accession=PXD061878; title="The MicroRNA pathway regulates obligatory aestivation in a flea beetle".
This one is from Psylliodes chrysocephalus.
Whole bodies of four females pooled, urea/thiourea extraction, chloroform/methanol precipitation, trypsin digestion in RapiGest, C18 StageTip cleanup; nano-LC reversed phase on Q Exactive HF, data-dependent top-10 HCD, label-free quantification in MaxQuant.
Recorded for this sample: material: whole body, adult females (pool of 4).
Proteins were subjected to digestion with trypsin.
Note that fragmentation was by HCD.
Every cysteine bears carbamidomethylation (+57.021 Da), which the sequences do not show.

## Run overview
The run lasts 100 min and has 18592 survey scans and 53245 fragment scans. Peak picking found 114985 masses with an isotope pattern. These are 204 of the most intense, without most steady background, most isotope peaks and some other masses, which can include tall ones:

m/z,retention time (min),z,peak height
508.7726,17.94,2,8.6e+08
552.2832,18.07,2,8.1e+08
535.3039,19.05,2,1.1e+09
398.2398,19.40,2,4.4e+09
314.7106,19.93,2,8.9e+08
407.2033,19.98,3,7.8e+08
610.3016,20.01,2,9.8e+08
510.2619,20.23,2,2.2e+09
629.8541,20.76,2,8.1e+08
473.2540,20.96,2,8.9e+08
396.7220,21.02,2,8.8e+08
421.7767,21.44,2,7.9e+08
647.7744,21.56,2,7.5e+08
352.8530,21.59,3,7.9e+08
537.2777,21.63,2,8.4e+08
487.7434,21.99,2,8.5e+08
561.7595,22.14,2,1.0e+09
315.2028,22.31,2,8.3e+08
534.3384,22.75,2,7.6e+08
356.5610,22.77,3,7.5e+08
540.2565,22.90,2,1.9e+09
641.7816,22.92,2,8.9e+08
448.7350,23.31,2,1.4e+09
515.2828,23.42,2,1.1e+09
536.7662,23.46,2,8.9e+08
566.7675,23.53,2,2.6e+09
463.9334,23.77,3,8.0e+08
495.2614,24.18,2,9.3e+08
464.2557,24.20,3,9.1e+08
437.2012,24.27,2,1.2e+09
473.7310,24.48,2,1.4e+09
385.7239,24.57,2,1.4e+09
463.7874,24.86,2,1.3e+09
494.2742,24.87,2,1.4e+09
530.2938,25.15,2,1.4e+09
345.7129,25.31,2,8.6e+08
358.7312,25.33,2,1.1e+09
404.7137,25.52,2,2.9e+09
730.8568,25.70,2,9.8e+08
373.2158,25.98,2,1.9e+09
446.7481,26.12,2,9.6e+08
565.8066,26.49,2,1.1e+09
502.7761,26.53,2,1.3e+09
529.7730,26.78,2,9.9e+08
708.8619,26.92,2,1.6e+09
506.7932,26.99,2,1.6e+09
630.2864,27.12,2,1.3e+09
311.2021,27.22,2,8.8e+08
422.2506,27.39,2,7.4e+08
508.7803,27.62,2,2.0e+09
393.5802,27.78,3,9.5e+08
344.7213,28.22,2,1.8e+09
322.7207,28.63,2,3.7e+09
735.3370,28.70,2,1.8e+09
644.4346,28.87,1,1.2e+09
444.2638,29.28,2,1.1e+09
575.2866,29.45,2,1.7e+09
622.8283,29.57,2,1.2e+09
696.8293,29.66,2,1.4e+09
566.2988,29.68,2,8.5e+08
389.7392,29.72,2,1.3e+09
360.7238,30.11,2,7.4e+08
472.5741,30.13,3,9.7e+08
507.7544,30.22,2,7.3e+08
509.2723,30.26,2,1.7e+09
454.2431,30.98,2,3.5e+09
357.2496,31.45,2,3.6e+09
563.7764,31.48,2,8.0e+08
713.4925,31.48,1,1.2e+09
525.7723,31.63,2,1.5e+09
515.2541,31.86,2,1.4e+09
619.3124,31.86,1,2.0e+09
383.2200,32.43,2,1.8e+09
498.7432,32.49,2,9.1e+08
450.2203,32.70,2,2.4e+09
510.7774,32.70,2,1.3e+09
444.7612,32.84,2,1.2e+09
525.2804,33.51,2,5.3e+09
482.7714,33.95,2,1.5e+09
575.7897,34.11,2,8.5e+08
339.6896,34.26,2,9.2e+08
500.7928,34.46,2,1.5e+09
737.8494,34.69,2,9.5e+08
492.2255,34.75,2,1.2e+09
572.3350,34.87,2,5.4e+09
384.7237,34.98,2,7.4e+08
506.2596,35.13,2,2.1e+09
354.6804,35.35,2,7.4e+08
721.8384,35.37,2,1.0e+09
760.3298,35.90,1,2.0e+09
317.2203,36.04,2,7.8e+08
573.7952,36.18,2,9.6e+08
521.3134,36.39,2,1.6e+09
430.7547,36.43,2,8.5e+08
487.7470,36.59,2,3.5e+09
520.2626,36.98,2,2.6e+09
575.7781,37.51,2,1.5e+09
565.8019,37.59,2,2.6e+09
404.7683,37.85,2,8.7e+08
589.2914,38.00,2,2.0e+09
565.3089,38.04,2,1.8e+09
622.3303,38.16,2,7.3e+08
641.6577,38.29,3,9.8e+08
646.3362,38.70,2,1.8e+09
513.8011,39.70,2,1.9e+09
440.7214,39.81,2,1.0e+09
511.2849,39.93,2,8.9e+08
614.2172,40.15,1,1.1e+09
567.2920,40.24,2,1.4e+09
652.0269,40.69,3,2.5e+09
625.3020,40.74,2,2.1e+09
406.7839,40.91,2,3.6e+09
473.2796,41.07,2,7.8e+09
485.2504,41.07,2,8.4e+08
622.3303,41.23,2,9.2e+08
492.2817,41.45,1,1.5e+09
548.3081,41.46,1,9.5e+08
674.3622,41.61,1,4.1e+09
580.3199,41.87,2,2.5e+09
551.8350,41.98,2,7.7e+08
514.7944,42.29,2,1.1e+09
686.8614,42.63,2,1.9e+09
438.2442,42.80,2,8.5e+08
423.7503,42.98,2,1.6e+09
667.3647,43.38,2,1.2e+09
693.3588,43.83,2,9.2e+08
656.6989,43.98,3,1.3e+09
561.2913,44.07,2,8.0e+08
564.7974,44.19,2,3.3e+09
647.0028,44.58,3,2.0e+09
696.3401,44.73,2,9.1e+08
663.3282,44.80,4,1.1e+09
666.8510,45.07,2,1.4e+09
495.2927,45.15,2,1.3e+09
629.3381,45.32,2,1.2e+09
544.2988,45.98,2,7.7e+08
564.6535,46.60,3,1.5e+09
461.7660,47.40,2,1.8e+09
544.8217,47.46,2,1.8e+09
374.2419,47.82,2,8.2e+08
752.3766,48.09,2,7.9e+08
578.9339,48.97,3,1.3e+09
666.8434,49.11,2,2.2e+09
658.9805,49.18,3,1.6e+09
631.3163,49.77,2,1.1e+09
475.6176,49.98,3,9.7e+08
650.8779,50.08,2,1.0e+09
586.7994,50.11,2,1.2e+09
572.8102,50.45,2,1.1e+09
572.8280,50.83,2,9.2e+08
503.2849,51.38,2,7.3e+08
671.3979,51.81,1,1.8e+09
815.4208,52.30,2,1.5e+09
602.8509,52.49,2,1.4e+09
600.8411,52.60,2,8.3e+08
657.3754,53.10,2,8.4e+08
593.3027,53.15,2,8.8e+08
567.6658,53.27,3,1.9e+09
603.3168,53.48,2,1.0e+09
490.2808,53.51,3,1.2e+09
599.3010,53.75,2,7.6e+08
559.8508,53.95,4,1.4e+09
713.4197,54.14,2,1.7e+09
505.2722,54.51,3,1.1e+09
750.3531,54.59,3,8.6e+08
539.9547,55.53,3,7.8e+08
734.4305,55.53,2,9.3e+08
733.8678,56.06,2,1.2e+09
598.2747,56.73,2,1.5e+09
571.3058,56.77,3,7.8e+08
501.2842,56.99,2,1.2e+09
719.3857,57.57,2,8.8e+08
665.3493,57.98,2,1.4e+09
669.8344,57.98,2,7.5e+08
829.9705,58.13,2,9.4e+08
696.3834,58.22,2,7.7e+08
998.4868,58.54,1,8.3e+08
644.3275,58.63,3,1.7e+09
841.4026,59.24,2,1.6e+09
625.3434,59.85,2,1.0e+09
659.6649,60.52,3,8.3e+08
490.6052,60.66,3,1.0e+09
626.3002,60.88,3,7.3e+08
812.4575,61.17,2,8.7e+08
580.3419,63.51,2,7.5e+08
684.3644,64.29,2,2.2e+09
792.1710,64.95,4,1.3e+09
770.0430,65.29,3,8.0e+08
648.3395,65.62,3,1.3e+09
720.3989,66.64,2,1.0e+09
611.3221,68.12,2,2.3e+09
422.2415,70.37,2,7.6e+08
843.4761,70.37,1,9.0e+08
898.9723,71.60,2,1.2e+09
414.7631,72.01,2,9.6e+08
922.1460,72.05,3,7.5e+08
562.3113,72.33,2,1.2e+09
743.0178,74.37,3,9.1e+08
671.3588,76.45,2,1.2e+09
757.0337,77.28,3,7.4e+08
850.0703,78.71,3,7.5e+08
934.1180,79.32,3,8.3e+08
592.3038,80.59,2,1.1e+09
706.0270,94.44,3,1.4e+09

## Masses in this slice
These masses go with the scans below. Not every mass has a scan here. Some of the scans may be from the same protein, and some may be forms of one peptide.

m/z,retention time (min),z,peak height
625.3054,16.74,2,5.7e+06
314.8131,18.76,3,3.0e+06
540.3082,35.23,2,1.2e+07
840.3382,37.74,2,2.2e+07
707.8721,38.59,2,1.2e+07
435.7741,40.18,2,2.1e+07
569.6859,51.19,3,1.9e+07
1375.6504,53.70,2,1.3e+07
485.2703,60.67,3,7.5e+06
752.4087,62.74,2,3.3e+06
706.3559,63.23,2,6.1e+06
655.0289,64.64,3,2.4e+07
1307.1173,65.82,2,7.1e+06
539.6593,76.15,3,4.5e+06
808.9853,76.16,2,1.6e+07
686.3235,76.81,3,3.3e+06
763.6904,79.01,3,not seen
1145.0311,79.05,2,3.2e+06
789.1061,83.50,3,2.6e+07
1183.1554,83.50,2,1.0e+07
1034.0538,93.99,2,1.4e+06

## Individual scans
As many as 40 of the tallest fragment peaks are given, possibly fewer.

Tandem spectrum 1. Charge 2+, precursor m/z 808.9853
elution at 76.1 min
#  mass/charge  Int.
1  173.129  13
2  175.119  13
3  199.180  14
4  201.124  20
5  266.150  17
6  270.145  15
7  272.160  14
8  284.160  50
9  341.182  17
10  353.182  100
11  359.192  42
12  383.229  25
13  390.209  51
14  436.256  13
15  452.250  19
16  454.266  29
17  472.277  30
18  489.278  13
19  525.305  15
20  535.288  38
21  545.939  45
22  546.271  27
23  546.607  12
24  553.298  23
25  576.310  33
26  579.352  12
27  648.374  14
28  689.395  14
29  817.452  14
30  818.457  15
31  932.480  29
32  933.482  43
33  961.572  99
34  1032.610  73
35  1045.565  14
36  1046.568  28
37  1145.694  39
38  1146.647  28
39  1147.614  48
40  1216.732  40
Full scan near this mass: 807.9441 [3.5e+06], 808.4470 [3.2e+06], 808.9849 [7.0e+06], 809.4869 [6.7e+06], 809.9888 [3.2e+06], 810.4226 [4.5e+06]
Peak assignments: 579.35 = y5 | 961.57 = y9 | 1032.61 = y10 | 1145.69 = y11 | 1216.73 = y12 | 201.12 = b2 | 472.28 = b5 | 284.16 = b3-H2O | 383.23 = b4-H2O | 454.27 = b5-H2O | 173.13 = a2 | 270.15 = internal-APT | 272.16 = internal-TVA | 359.19 = internal-STVA
Best match: ISTVAIAPTLATFLAK - 90%
From: Firefly luciferase (PSYICH_LOCUS4076, A0A9P0CQJ3)
Probable co-eluting peptide: QLQVTLDQLSVSQR, 2+, precursor 807.95. Ions: 175.12 = y1 | 390.21 = y3 | 489.28 = y4 | 576.31 = y5 | 689.40 = y6 | 817.45 = y7 | 932.48 = y8 | 1045.57 = y9

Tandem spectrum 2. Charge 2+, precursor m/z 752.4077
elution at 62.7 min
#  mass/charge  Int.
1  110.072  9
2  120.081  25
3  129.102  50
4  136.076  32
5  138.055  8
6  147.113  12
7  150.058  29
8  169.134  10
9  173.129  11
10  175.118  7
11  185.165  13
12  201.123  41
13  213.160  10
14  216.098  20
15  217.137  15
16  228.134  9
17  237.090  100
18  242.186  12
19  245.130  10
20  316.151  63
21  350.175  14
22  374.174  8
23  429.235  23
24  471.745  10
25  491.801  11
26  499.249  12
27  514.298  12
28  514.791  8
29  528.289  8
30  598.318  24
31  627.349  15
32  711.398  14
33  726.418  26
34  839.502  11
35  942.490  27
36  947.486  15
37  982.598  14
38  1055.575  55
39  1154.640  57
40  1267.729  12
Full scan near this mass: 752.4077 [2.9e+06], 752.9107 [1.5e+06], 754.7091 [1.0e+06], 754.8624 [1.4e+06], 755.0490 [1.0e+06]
Peak assignments: 150.06 = y1 | 237.09 = y2 | 350.18 = y3 | 947.49 = y10 | 316.15 = b3 | 429.24 = b4 | 711.40 = b7 | 942.49 = b10 | 471.75 = b10++ | 1055.58 = b11 | 528.29 = b11++ | 1154.64 = b12 | 1267.73 = b13 | 173.13 = internal-IS-CO | 185.17 = internal-LV-CO | 201.12 = internal-IS | 213.16 = internal-LV | 242.19 = internal-LK | 499.25 = internal-PGSSGL
Best match: SDLLKPGSSGLVISM - 98%
From: Firefly luciferase (PSYICH_LOCUS4076, A0A9P0CQJ3)

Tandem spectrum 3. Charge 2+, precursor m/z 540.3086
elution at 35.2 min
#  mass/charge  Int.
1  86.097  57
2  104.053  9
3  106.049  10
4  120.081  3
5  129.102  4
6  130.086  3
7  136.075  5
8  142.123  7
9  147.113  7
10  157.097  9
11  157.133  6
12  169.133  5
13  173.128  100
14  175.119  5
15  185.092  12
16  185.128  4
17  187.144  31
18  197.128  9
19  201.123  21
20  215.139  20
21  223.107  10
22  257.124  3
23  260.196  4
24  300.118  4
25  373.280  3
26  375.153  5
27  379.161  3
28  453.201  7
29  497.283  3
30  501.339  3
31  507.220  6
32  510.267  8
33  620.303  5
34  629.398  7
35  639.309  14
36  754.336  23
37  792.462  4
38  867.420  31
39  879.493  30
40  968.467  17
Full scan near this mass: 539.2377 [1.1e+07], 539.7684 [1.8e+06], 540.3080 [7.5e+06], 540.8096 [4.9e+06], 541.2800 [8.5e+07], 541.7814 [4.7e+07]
Peak assignments: 147.11 = y1 | 260.20 = y2 | 373.28 = y3 | 501.34 = y4 | 629.40 = y5 | 792.46 = y6 | 879.49 = y7 | 201.12 = b2 | 129.10 = y1-H2O | 130.09 = y1-NH3 | 173.13 = a2 | 257.12 = internal-QQ | 379.16 = internal-SYQ | 507.22 = internal-SYQQ | 86.10 = immonium L/I | 136.08 = immonium Y
Best match: SISYQQILK - 99%
From: Firefly luciferase (PSYICH_LOCUS4076, A0A9P0CQJ3)
Probable co-eluting peptide: ITLDESTFR, 2+, precursor 541.28. Ions: 175.12 = y1 | 215.14 = b2 | 510.27 = y4 | 639.31 = y5 | 754.34 = y6 | 867.42 = y7 | 968.47 = y8

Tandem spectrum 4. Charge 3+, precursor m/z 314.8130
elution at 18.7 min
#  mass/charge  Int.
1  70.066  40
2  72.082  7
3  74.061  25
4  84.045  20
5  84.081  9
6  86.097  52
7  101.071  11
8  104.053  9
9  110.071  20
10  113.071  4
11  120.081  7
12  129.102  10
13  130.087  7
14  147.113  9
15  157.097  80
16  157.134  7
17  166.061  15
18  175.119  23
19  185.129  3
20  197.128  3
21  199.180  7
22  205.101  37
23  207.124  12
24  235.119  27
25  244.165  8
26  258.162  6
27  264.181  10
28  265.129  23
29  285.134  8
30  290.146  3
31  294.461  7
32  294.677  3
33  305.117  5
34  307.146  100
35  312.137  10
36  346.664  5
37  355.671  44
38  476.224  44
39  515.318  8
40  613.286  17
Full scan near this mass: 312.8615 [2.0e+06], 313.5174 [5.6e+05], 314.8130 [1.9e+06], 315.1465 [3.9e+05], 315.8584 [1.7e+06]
Peak assignments: 175.12 = y1 | 290.15 = y2 | 476.22 = y3 | 613.29 = y4 | 307.15 = y4++ | 355.67 = y5++ | 346.66 = y5-H2O++ | 312.14 = b3-H2O | 74.06 = a1 | 205.10 = a2 | 207.12 = internal-PH-CO | 235.12 = internal-PH | 70.07 = immonium P | 104.05 = immonium M | 110.07 = immonium H
Best match: TMPHWDR - 99%
From: Peptidoglycan-recognition protein (PSYICH_LOCUS2954, A0A9P0G931)

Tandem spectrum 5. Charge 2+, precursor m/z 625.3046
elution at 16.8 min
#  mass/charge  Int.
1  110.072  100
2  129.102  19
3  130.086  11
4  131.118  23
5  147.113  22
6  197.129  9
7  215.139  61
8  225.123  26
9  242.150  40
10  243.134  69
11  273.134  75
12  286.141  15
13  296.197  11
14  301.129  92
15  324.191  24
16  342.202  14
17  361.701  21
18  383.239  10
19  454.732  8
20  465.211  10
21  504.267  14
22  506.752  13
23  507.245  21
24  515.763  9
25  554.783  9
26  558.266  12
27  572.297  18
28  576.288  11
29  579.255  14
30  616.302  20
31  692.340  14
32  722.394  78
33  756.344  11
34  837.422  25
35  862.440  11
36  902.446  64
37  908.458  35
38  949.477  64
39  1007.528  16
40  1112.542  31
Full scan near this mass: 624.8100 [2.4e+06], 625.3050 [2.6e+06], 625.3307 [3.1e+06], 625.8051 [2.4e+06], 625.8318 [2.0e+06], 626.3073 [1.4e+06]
Peak assignments: 147.11 = y1 | 465.21 = y4 | 579.26 = y5 | 692.34 = y6 | 862.44 = y8 | 949.48 = y9 | 1112.54 = y10 | 301.13 = b2 | 558.27 = b5 | 129.10 = y1-H2O | 130.09 = y1-NH3 | 273.13 = a2 | 616.30 = parent-H2O++ | 110.07 = immonium H
Best match: HYSAVLNCSAK - 99%
From: Ferritin (PSYICH_LOCUS2826, A0A9P0CJ53)
Probable co-eluting peptide: ELVADPNQHVK, 2+, precursor 625.33. Ions: 243.13 = b2 | 342.20 = b3 | 383.24 = y3 | 722.39 = y6 | 837.42 = y7 | 908.46 = y8 | 1007.53 = y9

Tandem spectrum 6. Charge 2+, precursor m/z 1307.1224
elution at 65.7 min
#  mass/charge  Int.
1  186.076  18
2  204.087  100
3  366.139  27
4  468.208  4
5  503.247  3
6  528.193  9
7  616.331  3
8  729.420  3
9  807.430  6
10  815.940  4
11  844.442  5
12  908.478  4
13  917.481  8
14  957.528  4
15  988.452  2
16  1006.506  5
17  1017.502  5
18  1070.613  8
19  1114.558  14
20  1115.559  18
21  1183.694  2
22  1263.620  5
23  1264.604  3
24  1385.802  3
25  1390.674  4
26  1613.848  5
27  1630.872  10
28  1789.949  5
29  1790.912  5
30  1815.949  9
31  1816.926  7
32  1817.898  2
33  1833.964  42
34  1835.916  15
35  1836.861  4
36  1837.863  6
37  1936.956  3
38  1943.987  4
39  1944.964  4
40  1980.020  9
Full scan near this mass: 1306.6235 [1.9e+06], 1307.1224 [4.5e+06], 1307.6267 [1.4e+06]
Peak assignments: 1017.50 = y9 | 1114.56 = y10 | 1836.86 = y17 | 1115.56 = y10 iso1 | 1837.86 = y17 iso1
Best match: SIGICMIGN[+0.9840]FQSSTPPSNQMEALK at M+2 - 35%; or SIGICMIGNFQSSTPPSNQMEALK at M+3 - 10%; or SIGICMIGNFQ[+0.9840]SSTPPSNQMEALK at M+2 - 10%; or another sequence or form - 45%
Either deamidation, or the instrument picked a heavier isotope.
From: Peptidoglycan-recognition protein (PSYICH_LOCUS2954, A0A9P0G931), if the peptide is right

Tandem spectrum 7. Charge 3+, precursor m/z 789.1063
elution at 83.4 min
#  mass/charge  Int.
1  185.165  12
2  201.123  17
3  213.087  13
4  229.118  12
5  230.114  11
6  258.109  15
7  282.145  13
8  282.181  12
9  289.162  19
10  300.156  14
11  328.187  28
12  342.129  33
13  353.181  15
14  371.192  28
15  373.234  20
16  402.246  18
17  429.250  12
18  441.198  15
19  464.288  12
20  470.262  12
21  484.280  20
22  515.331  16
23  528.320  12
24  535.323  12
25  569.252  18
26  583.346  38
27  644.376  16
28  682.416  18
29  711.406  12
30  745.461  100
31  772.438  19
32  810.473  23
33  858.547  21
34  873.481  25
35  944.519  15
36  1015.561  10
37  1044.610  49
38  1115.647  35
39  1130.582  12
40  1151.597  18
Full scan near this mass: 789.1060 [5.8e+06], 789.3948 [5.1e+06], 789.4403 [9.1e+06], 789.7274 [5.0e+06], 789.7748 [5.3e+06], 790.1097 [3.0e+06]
Peak assignments: 464.29 = y4 | 535.32 = y5 | 745.46 = y7 | 373.23 = y7++ | 858.55 = y8 | 1044.61 = y10 | 1115.65 = y11 | 328.19 = b3 | 484.28 = b5 | 583.35 = b6 | 682.42 = b7 | 810.47 = b9 | 1151.60 = b12 | 201.12 = y2-NH3 | 185.17 = a2 | 213.09 = internal-PD | 229.12 = internal-LD | 258.11 = internal-AGE | 282.15 = internal-EVA-H2O | 282.18 = internal-PLA | 300.16 = internal-EVA | 342.13 = internal-PDE | 371.19 = internal-DVGV | 429.25 = internal-PLAF | 441.20 = internal-PDEV | 528.32 = internal-PLAFV
Best match: VLDVGVVGAPDEVAGELPLAFVAK - 99%
From: Firefly luciferase (PSYICH_LOCUS4076, A0A9P0CQJ3)

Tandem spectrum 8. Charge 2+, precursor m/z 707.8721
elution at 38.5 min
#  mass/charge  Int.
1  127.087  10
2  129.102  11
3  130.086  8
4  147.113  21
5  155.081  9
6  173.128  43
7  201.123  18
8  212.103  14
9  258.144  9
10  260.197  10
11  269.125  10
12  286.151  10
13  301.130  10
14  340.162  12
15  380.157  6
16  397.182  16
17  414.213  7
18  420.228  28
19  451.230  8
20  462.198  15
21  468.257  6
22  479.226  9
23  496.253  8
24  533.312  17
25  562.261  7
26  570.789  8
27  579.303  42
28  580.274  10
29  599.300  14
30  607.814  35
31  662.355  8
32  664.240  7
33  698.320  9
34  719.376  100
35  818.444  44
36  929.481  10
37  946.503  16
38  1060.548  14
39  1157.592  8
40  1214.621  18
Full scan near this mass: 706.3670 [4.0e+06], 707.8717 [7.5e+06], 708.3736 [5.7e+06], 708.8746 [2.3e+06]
Peak assignments: 147.11 = y1 | 260.20 = y2 | 420.23 = y3 | 533.31 = y4 | 662.36 = y5 | 719.38 = y6 | 818.44 = y7 | 946.50 = y8 | 1060.55 = y9 | 1157.59 = y10 | 579.30 = y10++ | 1214.62 = y11 | 607.81 = y11++ | 201.12 = b2 | 258.14 = b3 | 129.10 = y1-H2O | 130.09 = y1-NH3 | 929.48 = y8-NH3 | 570.79 = y10-NH3++ | 599.30 = y11-NH3++ | 451.23 = b5-H2O | 580.27 = b6-NH3 | 173.13 = a2 | 127.09 = internal-GP-CO | 155.08 = internal-GP | 212.10 = internal-PN | 269.13 = internal-GPN | 340.16 = internal-PNQ | 397.18 = internal-GPNQ | 496.25 = internal-PNQVG
Best match: SLGPNQVGEICIK - 99%
From: Firefly luciferase (PSYICH_LOCUS4076, A0A9P0CQJ3)

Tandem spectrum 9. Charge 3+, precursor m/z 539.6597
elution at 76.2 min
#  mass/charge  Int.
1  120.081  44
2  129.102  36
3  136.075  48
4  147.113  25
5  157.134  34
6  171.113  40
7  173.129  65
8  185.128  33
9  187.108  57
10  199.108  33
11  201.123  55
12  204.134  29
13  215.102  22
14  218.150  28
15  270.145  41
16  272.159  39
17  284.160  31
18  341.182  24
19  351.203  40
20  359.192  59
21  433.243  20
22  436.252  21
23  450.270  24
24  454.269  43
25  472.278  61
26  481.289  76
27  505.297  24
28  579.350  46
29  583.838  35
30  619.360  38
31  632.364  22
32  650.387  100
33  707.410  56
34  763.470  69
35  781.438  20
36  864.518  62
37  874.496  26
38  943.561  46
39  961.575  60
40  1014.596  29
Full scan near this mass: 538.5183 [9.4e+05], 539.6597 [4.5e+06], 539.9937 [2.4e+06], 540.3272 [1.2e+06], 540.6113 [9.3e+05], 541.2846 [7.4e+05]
The same neutral mass as scan 1, at another charge and at about the same time. The peaks in common include scan 1's b2, b5, y5 and y9.
Peak assignments: 147.11 = y1 | 218.15 = y2 | 579.35 = y5 | 650.39 = y6 | 763.47 = y7 | 864.52 = y8 | 961.58 = y9 | 481.29 = y9++ | 201.12 = b2 | 472.28 = b5 | 129.10 = y1-H2O | 943.56 = y9-H2O | 1014.60 = y10-H2O | 284.16 = b3-H2O | 454.27 = b5-H2O | 173.13 = a2 | 157.13 = internal-AI-CO | 171.11 = internal-VA | 185.13 = internal-AI | 199.11 = internal-PT | 270.15 = internal-APT | 272.16 = internal-TVA | 359.19 = internal-STVA | 433.24 = internal-LATF | 120.08 = immonium F
Best match: ISTVAIAPTLATFLAK - 99%
From: Firefly luciferase (PSYICH_LOCUS4076, A0A9P0CQJ3)

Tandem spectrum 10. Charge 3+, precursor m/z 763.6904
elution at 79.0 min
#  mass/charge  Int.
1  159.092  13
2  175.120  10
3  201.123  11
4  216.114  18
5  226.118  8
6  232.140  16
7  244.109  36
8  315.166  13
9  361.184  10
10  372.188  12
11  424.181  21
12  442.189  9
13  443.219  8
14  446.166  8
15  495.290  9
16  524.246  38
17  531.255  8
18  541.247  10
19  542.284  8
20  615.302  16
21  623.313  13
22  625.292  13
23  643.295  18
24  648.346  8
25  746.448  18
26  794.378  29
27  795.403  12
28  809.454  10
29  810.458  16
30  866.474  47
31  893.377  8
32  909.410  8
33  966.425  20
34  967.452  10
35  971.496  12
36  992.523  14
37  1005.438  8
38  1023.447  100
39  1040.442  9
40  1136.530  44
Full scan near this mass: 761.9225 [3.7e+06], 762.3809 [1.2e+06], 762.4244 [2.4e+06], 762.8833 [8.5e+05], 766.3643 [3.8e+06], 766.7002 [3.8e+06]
Peak assignments: 175.12 = y1 | 232.14 = y2 | 361.18 = y3 | 524.25 = y4 | 623.31 = y5 | 794.38 = y7 | 909.41 = y8 | 966.43 = y9 | 1023.45 = y10 | 1136.53 = y11 | 244.11 = b2 | 446.17 = b4 | 893.38 = b8 | 1040.44 = b9 | 1005.44 = y10-H2O | 216.11 = a2 | 159.09 = immonium W
Best match: GWSDIGYNFLIGGDGNVYEGR - 99%
From: Peptidoglycan-recognition protein (PSYICH_LOCUS2954, A0A9P0G931)

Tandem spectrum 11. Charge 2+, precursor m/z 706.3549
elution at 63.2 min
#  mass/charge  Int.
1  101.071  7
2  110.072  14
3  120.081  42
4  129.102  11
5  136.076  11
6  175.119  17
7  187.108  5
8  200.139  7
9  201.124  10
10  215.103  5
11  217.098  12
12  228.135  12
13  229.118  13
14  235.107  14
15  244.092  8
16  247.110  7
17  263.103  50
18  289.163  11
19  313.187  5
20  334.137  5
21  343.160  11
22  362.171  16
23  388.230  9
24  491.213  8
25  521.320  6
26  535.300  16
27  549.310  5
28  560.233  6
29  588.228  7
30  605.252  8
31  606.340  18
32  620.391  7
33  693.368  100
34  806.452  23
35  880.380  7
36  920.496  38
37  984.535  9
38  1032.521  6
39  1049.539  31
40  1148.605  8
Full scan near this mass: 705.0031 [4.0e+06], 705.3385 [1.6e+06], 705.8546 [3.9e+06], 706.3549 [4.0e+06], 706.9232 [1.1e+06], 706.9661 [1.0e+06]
Peak assignments: 175.12 = y1 | 289.16 = y2 | 388.23 = y3 | 535.30 = y4 | 606.34 = y5 | 693.37 = y6 | 806.45 = y7 | 920.50 = y8 | 1049.54 = y9 | 1148.61 = y10 | 263.10 = b2 | 362.17 = b3 | 491.21 = b4 | 605.25 = b5 | 1032.52 = y9-NH3 | 588.23 = b5-NH3 | 235.11 = a2 | 187.11 = internal-DV-CO | 200.14 = internal-NI-CO | 201.12 = internal-IS | 215.10 = internal-DV | 228.14 = internal-NI | 229.12 = internal-VE | 244.09 = internal-EN | 343.16 = internal-VEN | 120.08 = immonium F
Best match: FDVENISAFVNR at M+1 - 99%
From: Firefly luciferase (PSYICH_LOCUS4076, A0A9P0CQJ3)

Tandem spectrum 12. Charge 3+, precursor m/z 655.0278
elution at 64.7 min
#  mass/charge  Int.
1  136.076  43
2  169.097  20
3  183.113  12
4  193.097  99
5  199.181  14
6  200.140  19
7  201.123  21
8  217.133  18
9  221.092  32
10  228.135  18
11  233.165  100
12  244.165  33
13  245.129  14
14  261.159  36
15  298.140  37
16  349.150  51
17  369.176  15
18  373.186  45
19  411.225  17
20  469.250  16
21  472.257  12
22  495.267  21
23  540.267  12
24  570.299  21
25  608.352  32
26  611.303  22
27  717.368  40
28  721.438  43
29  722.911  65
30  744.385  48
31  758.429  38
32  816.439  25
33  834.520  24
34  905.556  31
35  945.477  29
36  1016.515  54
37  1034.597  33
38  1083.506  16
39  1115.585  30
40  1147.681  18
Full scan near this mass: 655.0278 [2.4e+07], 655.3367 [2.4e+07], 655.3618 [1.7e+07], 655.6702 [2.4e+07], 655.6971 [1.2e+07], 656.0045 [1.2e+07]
Peak assignments: 244.17 = y2 | 495.27 = y4 | 608.35 = y5 | 721.44 = y6 | 834.52 = y7 | 905.56 = y8 | 1034.60 = y9 | 1147.68 = y10 | 722.91 = y13++ | 758.43 = y14++ | 221.09 = b2 | 349.15 = b3 | 193.10 = a2 | 169.10 = internal-AP | 200.14 = internal-QV-CO | 228.14 = internal-QV | 298.14 = internal-PAE | 369.18 = internal-APAE | 411.23 = internal-PAEL | 540.27 = internal-PAELE | 611.30 = internal-PAELEA | 136.08 = immonium Y
Best match: GYQVAPAELEAILLNHPK - 99%
From: Firefly luciferase (PSYICH_LOCUS4076, A0A9P0CQJ3)

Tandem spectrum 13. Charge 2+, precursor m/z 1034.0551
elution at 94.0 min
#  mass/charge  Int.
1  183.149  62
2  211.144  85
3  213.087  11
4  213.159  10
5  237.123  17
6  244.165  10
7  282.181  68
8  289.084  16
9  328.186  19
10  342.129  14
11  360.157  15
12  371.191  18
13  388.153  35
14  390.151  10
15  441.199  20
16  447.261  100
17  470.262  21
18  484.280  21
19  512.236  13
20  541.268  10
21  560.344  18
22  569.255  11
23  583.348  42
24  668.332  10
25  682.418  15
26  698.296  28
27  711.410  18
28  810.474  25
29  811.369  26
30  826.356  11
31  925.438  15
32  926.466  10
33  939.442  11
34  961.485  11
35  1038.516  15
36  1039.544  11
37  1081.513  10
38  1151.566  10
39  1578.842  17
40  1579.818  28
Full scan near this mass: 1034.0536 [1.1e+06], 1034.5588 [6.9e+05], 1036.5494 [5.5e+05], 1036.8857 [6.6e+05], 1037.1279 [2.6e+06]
Against scan 7, the neutral mass is about 298.20 Da lighter. The peaks in common include scan 7's b3, b5, b6, b7 and b9. Moved by the same mass: scan 7's y5 to 237.12 (y2 here), y7 to 447.26 (y4 here), y8 to 560.34 (y5 here).
Peak assignments: 237.12 = y2 | 447.26 = y4 | 560.34 = y5 | 213.16 = b2 | 328.19 = b3 | 484.28 = b5 | 583.35 = b6 | 682.42 = b7 | 810.47 = b9 | 282.18 = internal-PLA | 342.13 = internal-PDE | 371.19 = internal-DVGV | 441.20 = internal-PDEV | 512.24 = internal-PDEVA | 569.26 = internal-PDEVAG
Best match: VLDVGVVGAPDEVAGELPLAF - 90%
From: Firefly luciferase (PSYICH_LOCUS4076, A0A9P0CQJ3)

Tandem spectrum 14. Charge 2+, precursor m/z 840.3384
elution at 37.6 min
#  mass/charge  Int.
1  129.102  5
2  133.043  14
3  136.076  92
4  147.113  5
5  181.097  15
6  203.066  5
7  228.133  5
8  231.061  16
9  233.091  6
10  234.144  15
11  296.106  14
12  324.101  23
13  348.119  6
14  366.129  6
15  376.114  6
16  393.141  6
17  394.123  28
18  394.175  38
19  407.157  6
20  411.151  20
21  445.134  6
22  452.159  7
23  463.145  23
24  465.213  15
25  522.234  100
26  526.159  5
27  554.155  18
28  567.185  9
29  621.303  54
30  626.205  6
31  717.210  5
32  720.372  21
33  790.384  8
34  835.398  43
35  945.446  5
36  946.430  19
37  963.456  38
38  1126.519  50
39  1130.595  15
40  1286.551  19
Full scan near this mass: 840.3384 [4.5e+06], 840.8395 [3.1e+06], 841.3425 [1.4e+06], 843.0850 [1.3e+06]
Peak assignments: 147.11 = y1 | 234.14 = y2 | 394.18 = y3 | 465.21 = y4 | 522.23 = y5 | 621.30 = y6 | 720.37 = y7 | 835.40 = y8 | 963.46 = y9 | 1126.52 = y10 | 1286.55 = y11 | 231.06 = b2 | 394.12 = b3 | 554.16 = b4 | 129.10 = y1-H2O | 945.45 = y9-H2O | 946.43 = y9-NH3 | 376.11 = b3-H2O | 203.07 = a2 | 366.13 = a3 | 526.16 = a4 | 228.13 = internal-VGA | 296.11 = internal-YC-CO | 324.10 = internal-YC | 407.16 = internal-YQD | 452.16 = internal-CYQ | 567.19 = internal-CYQD | 133.04 = immonium C(cam) | 136.08 = immonium Y
Best match: DDYCYQDVVGACSK - 99%
From: Ferritin (PSYICH_LOCUS2826, A0A9P0CJ53)

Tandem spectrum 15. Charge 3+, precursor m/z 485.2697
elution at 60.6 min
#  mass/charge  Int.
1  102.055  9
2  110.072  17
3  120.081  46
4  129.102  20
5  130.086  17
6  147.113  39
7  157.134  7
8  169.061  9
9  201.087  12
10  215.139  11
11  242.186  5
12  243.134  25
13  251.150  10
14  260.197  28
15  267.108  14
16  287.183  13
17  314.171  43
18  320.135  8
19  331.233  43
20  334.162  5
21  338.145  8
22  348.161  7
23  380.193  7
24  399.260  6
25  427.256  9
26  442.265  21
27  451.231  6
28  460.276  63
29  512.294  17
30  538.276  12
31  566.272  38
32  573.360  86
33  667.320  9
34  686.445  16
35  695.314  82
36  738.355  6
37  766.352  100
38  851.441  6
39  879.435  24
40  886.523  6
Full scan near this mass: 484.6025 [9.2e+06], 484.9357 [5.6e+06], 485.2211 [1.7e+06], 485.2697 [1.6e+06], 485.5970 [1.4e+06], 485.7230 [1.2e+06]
Peak assignments: 147.11 = y1 | 331.23 = y3 | 460.28 = y4 | 573.36 = y5 | 287.18 = y5++ | 686.45 = y6 | 129.10 = y1-H2O | 130.09 = y1-NH3 | 442.27 = y4-H2O | 102.06 = a1 | 215.14 = internal-IE-CO | 243.13 = internal-IE | 314.17 = internal-ELA | 427.26 = internal-IELA
Best match: ETVSSYVIIELAK at M+2 - 30%; or ETVSSYVIEILAK at M+2 - 25%; or another sequence or form - 45%
These differ by one swap of neighbours.

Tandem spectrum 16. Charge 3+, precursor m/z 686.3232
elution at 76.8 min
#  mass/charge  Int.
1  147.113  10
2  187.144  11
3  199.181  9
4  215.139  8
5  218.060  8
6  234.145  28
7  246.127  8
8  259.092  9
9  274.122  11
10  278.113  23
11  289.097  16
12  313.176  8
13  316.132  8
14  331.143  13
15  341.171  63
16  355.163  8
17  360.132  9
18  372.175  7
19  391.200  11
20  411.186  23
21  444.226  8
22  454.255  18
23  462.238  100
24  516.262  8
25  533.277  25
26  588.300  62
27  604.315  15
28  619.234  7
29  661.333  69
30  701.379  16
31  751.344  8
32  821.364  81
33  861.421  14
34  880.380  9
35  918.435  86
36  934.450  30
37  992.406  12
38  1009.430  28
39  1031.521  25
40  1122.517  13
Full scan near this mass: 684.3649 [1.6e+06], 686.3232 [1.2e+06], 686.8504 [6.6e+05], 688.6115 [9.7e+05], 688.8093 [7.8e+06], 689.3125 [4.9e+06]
Peak assignments: 147.11 = y1 | 234.15 = y2 | 462.24 = y4 | 533.28 = y5 | 604.32 = y6 | 661.33 = y7 | 821.36 = y8 | 411.19 = y8++ | 934.45 = y9 | 278.11 = b2 | 391.20 = b3 | 751.34 = b6 | 880.38 = b7 | 1009.43 = b8 | 1122.52 = b9 | 444.23 = y4-H2O | 992.41 = b8-NH3 | 218.06 = internal-CG | 246.13 = internal-CI-CO | 259.09 = internal-EE | 274.12 = internal-CI | 289.10 = internal-CGA | 316.13 = internal-PMS | 331.14 = internal-ICG | 360.13 = internal-CGAA | 372.18 = internal-IEE
Best match: YNLSCIEEIICGAAPMSK at M+1 - 99%
From: Firefly luciferase (PSYICH_LOCUS4076, A0A9P0CQJ3)

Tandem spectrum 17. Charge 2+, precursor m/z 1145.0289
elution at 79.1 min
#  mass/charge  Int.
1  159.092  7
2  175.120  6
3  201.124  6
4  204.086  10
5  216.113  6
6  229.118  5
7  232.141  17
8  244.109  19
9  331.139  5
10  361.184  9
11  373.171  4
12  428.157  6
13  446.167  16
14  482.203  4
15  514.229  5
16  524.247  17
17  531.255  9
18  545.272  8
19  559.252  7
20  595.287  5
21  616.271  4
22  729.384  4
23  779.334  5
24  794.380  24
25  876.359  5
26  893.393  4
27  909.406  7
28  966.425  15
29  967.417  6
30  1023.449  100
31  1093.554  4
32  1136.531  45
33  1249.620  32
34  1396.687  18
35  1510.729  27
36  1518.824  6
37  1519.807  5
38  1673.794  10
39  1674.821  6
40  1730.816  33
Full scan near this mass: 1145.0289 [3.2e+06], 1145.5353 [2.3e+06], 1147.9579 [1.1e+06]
Same neutral mass as scan 10, at another charge and at about the same time. Shared peaks include scan 10's y2, y3, y4, y7, y8, y9, y10 and y11.
Peak assignments: 175.12 = y1 | 232.14 = y2 | 361.18 = y3 | 524.25 = y4 | 794.38 = y7 | 909.41 = y8 | 966.43 = y9 | 1023.45 = y10 | 1136.53 = y11 | 1249.62 = y12 | 1396.69 = y13 | 1510.73 = y14 | 1673.79 = y15 | 1730.82 = y16 | 244.11 = b2 | 331.14 = b3 | 446.17 = b4 | 559.25 = b5 | 616.27 = b6 | 779.33 = b7 | 428.16 = b4-H2O | 876.36 = b8-NH3 | 216.11 = a2 | 531.26 = a5 | 201.12 = internal-DI-CO | 229.12 = internal-DI | 373.17 = internal-SDIG | 482.20 = internal-GYNF | 159.09 = immonium W
Best match: GWSDIGYNFLIGGDGNVYEGR - 99%
From: Peptidoglycan-recognition protein (PSYICH_LOCUS2954, A0A9P0G931)

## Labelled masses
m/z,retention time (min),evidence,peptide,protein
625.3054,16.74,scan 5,HYSAVLNCSAK,Ferritin (A0A9P0CJ53)
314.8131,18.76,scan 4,TMPHWDR,Peptidoglycan-recognition protein (A0A9P0G931)
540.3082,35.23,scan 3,SISYQQILK,Firefly luciferase (A0A9P0CQJ3)
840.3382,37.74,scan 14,DDYCYQDVVGACSK,Ferritin (A0A9P0CJ53)
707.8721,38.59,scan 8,SLGPNQVGEICIK,Firefly luciferase (A0A9P0CQJ3)
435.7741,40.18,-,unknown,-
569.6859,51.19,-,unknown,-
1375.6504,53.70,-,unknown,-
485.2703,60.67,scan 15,ETVSSYVIIELAK at M+2 (only a guess),-
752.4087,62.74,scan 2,SDLLKPGSSGLVISM,Firefly luciferase (A0A9P0CQJ3)
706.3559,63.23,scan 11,FDVENISAFVNR at M+1,Firefly luciferase (A0A9P0CQJ3)
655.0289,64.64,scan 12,GYQVAPAELEAILLNHPK,Firefly luciferase (A0A9P0CQJ3)
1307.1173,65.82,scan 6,SIGICMIGN[+0.9840]FQSSTPPSNQMEALK at M+2 (only a guess),"Peptidoglycan-recognition protein (A0A9P0G931), if the peptide is right"
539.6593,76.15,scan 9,ISTVAIAPTLATFLAK,Firefly luciferase (A0A9P0CQJ3)
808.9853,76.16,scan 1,ISTVAIAPTLATFLAK,Firefly luciferase (A0A9P0CQJ3)
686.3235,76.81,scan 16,YNLSCIEEIICGAAPMSK at M+1,Firefly luciferase (A0A9P0CQJ3)
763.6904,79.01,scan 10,GWSDIGYNFLIGGDGNVYEGR,Peptidoglycan-recognition protein (A0A9P0G931)
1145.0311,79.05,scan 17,GWSDIGYNFLIGGDGNVYEGR,Peptidoglycan-recognition protein (A0A9P0G931)
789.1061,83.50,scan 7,VLDVGVVGAPDEVAGELPLAFVAK,Firefly luciferase (A0A9P0CQJ3)
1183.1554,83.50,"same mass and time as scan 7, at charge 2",VLDVGVVGAPDEVAGELPLAFVAK,Firefly luciferase (A0A9P0CQJ3)
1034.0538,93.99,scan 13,VLDVGVVGAPDEVAGELPLAF,Firefly luciferase (A0A9P0CQJ3)

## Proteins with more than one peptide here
- Scans 1, 2, 3, 7, 8, 9, 11, 12, 13 and 16: 9 peptides of Firefly luciferase (PSYICH_LOCUS4076, A0A9P0CQJ3). These scans cover residues 50-58, 159-170, 284-299, 306-323, 357-371, 384-396 and 449-490 of its 553 residues.
- Scans 4, 10 and 17: 2 peptides of Peptidoglycan-recognition protein (PSYICH_LOCUS2954, A0A9P0G931). These scans cover residues 84-104 and 183-189 of its 192 residues. Scan 6 may belong here too.
- Scans 5 and 14: 2 peptides of Ferritin (PSYICH_LOCUS2826, A0A9P0CJ53). These scans cover residues 17-30 and 35-45 of its 228 residues.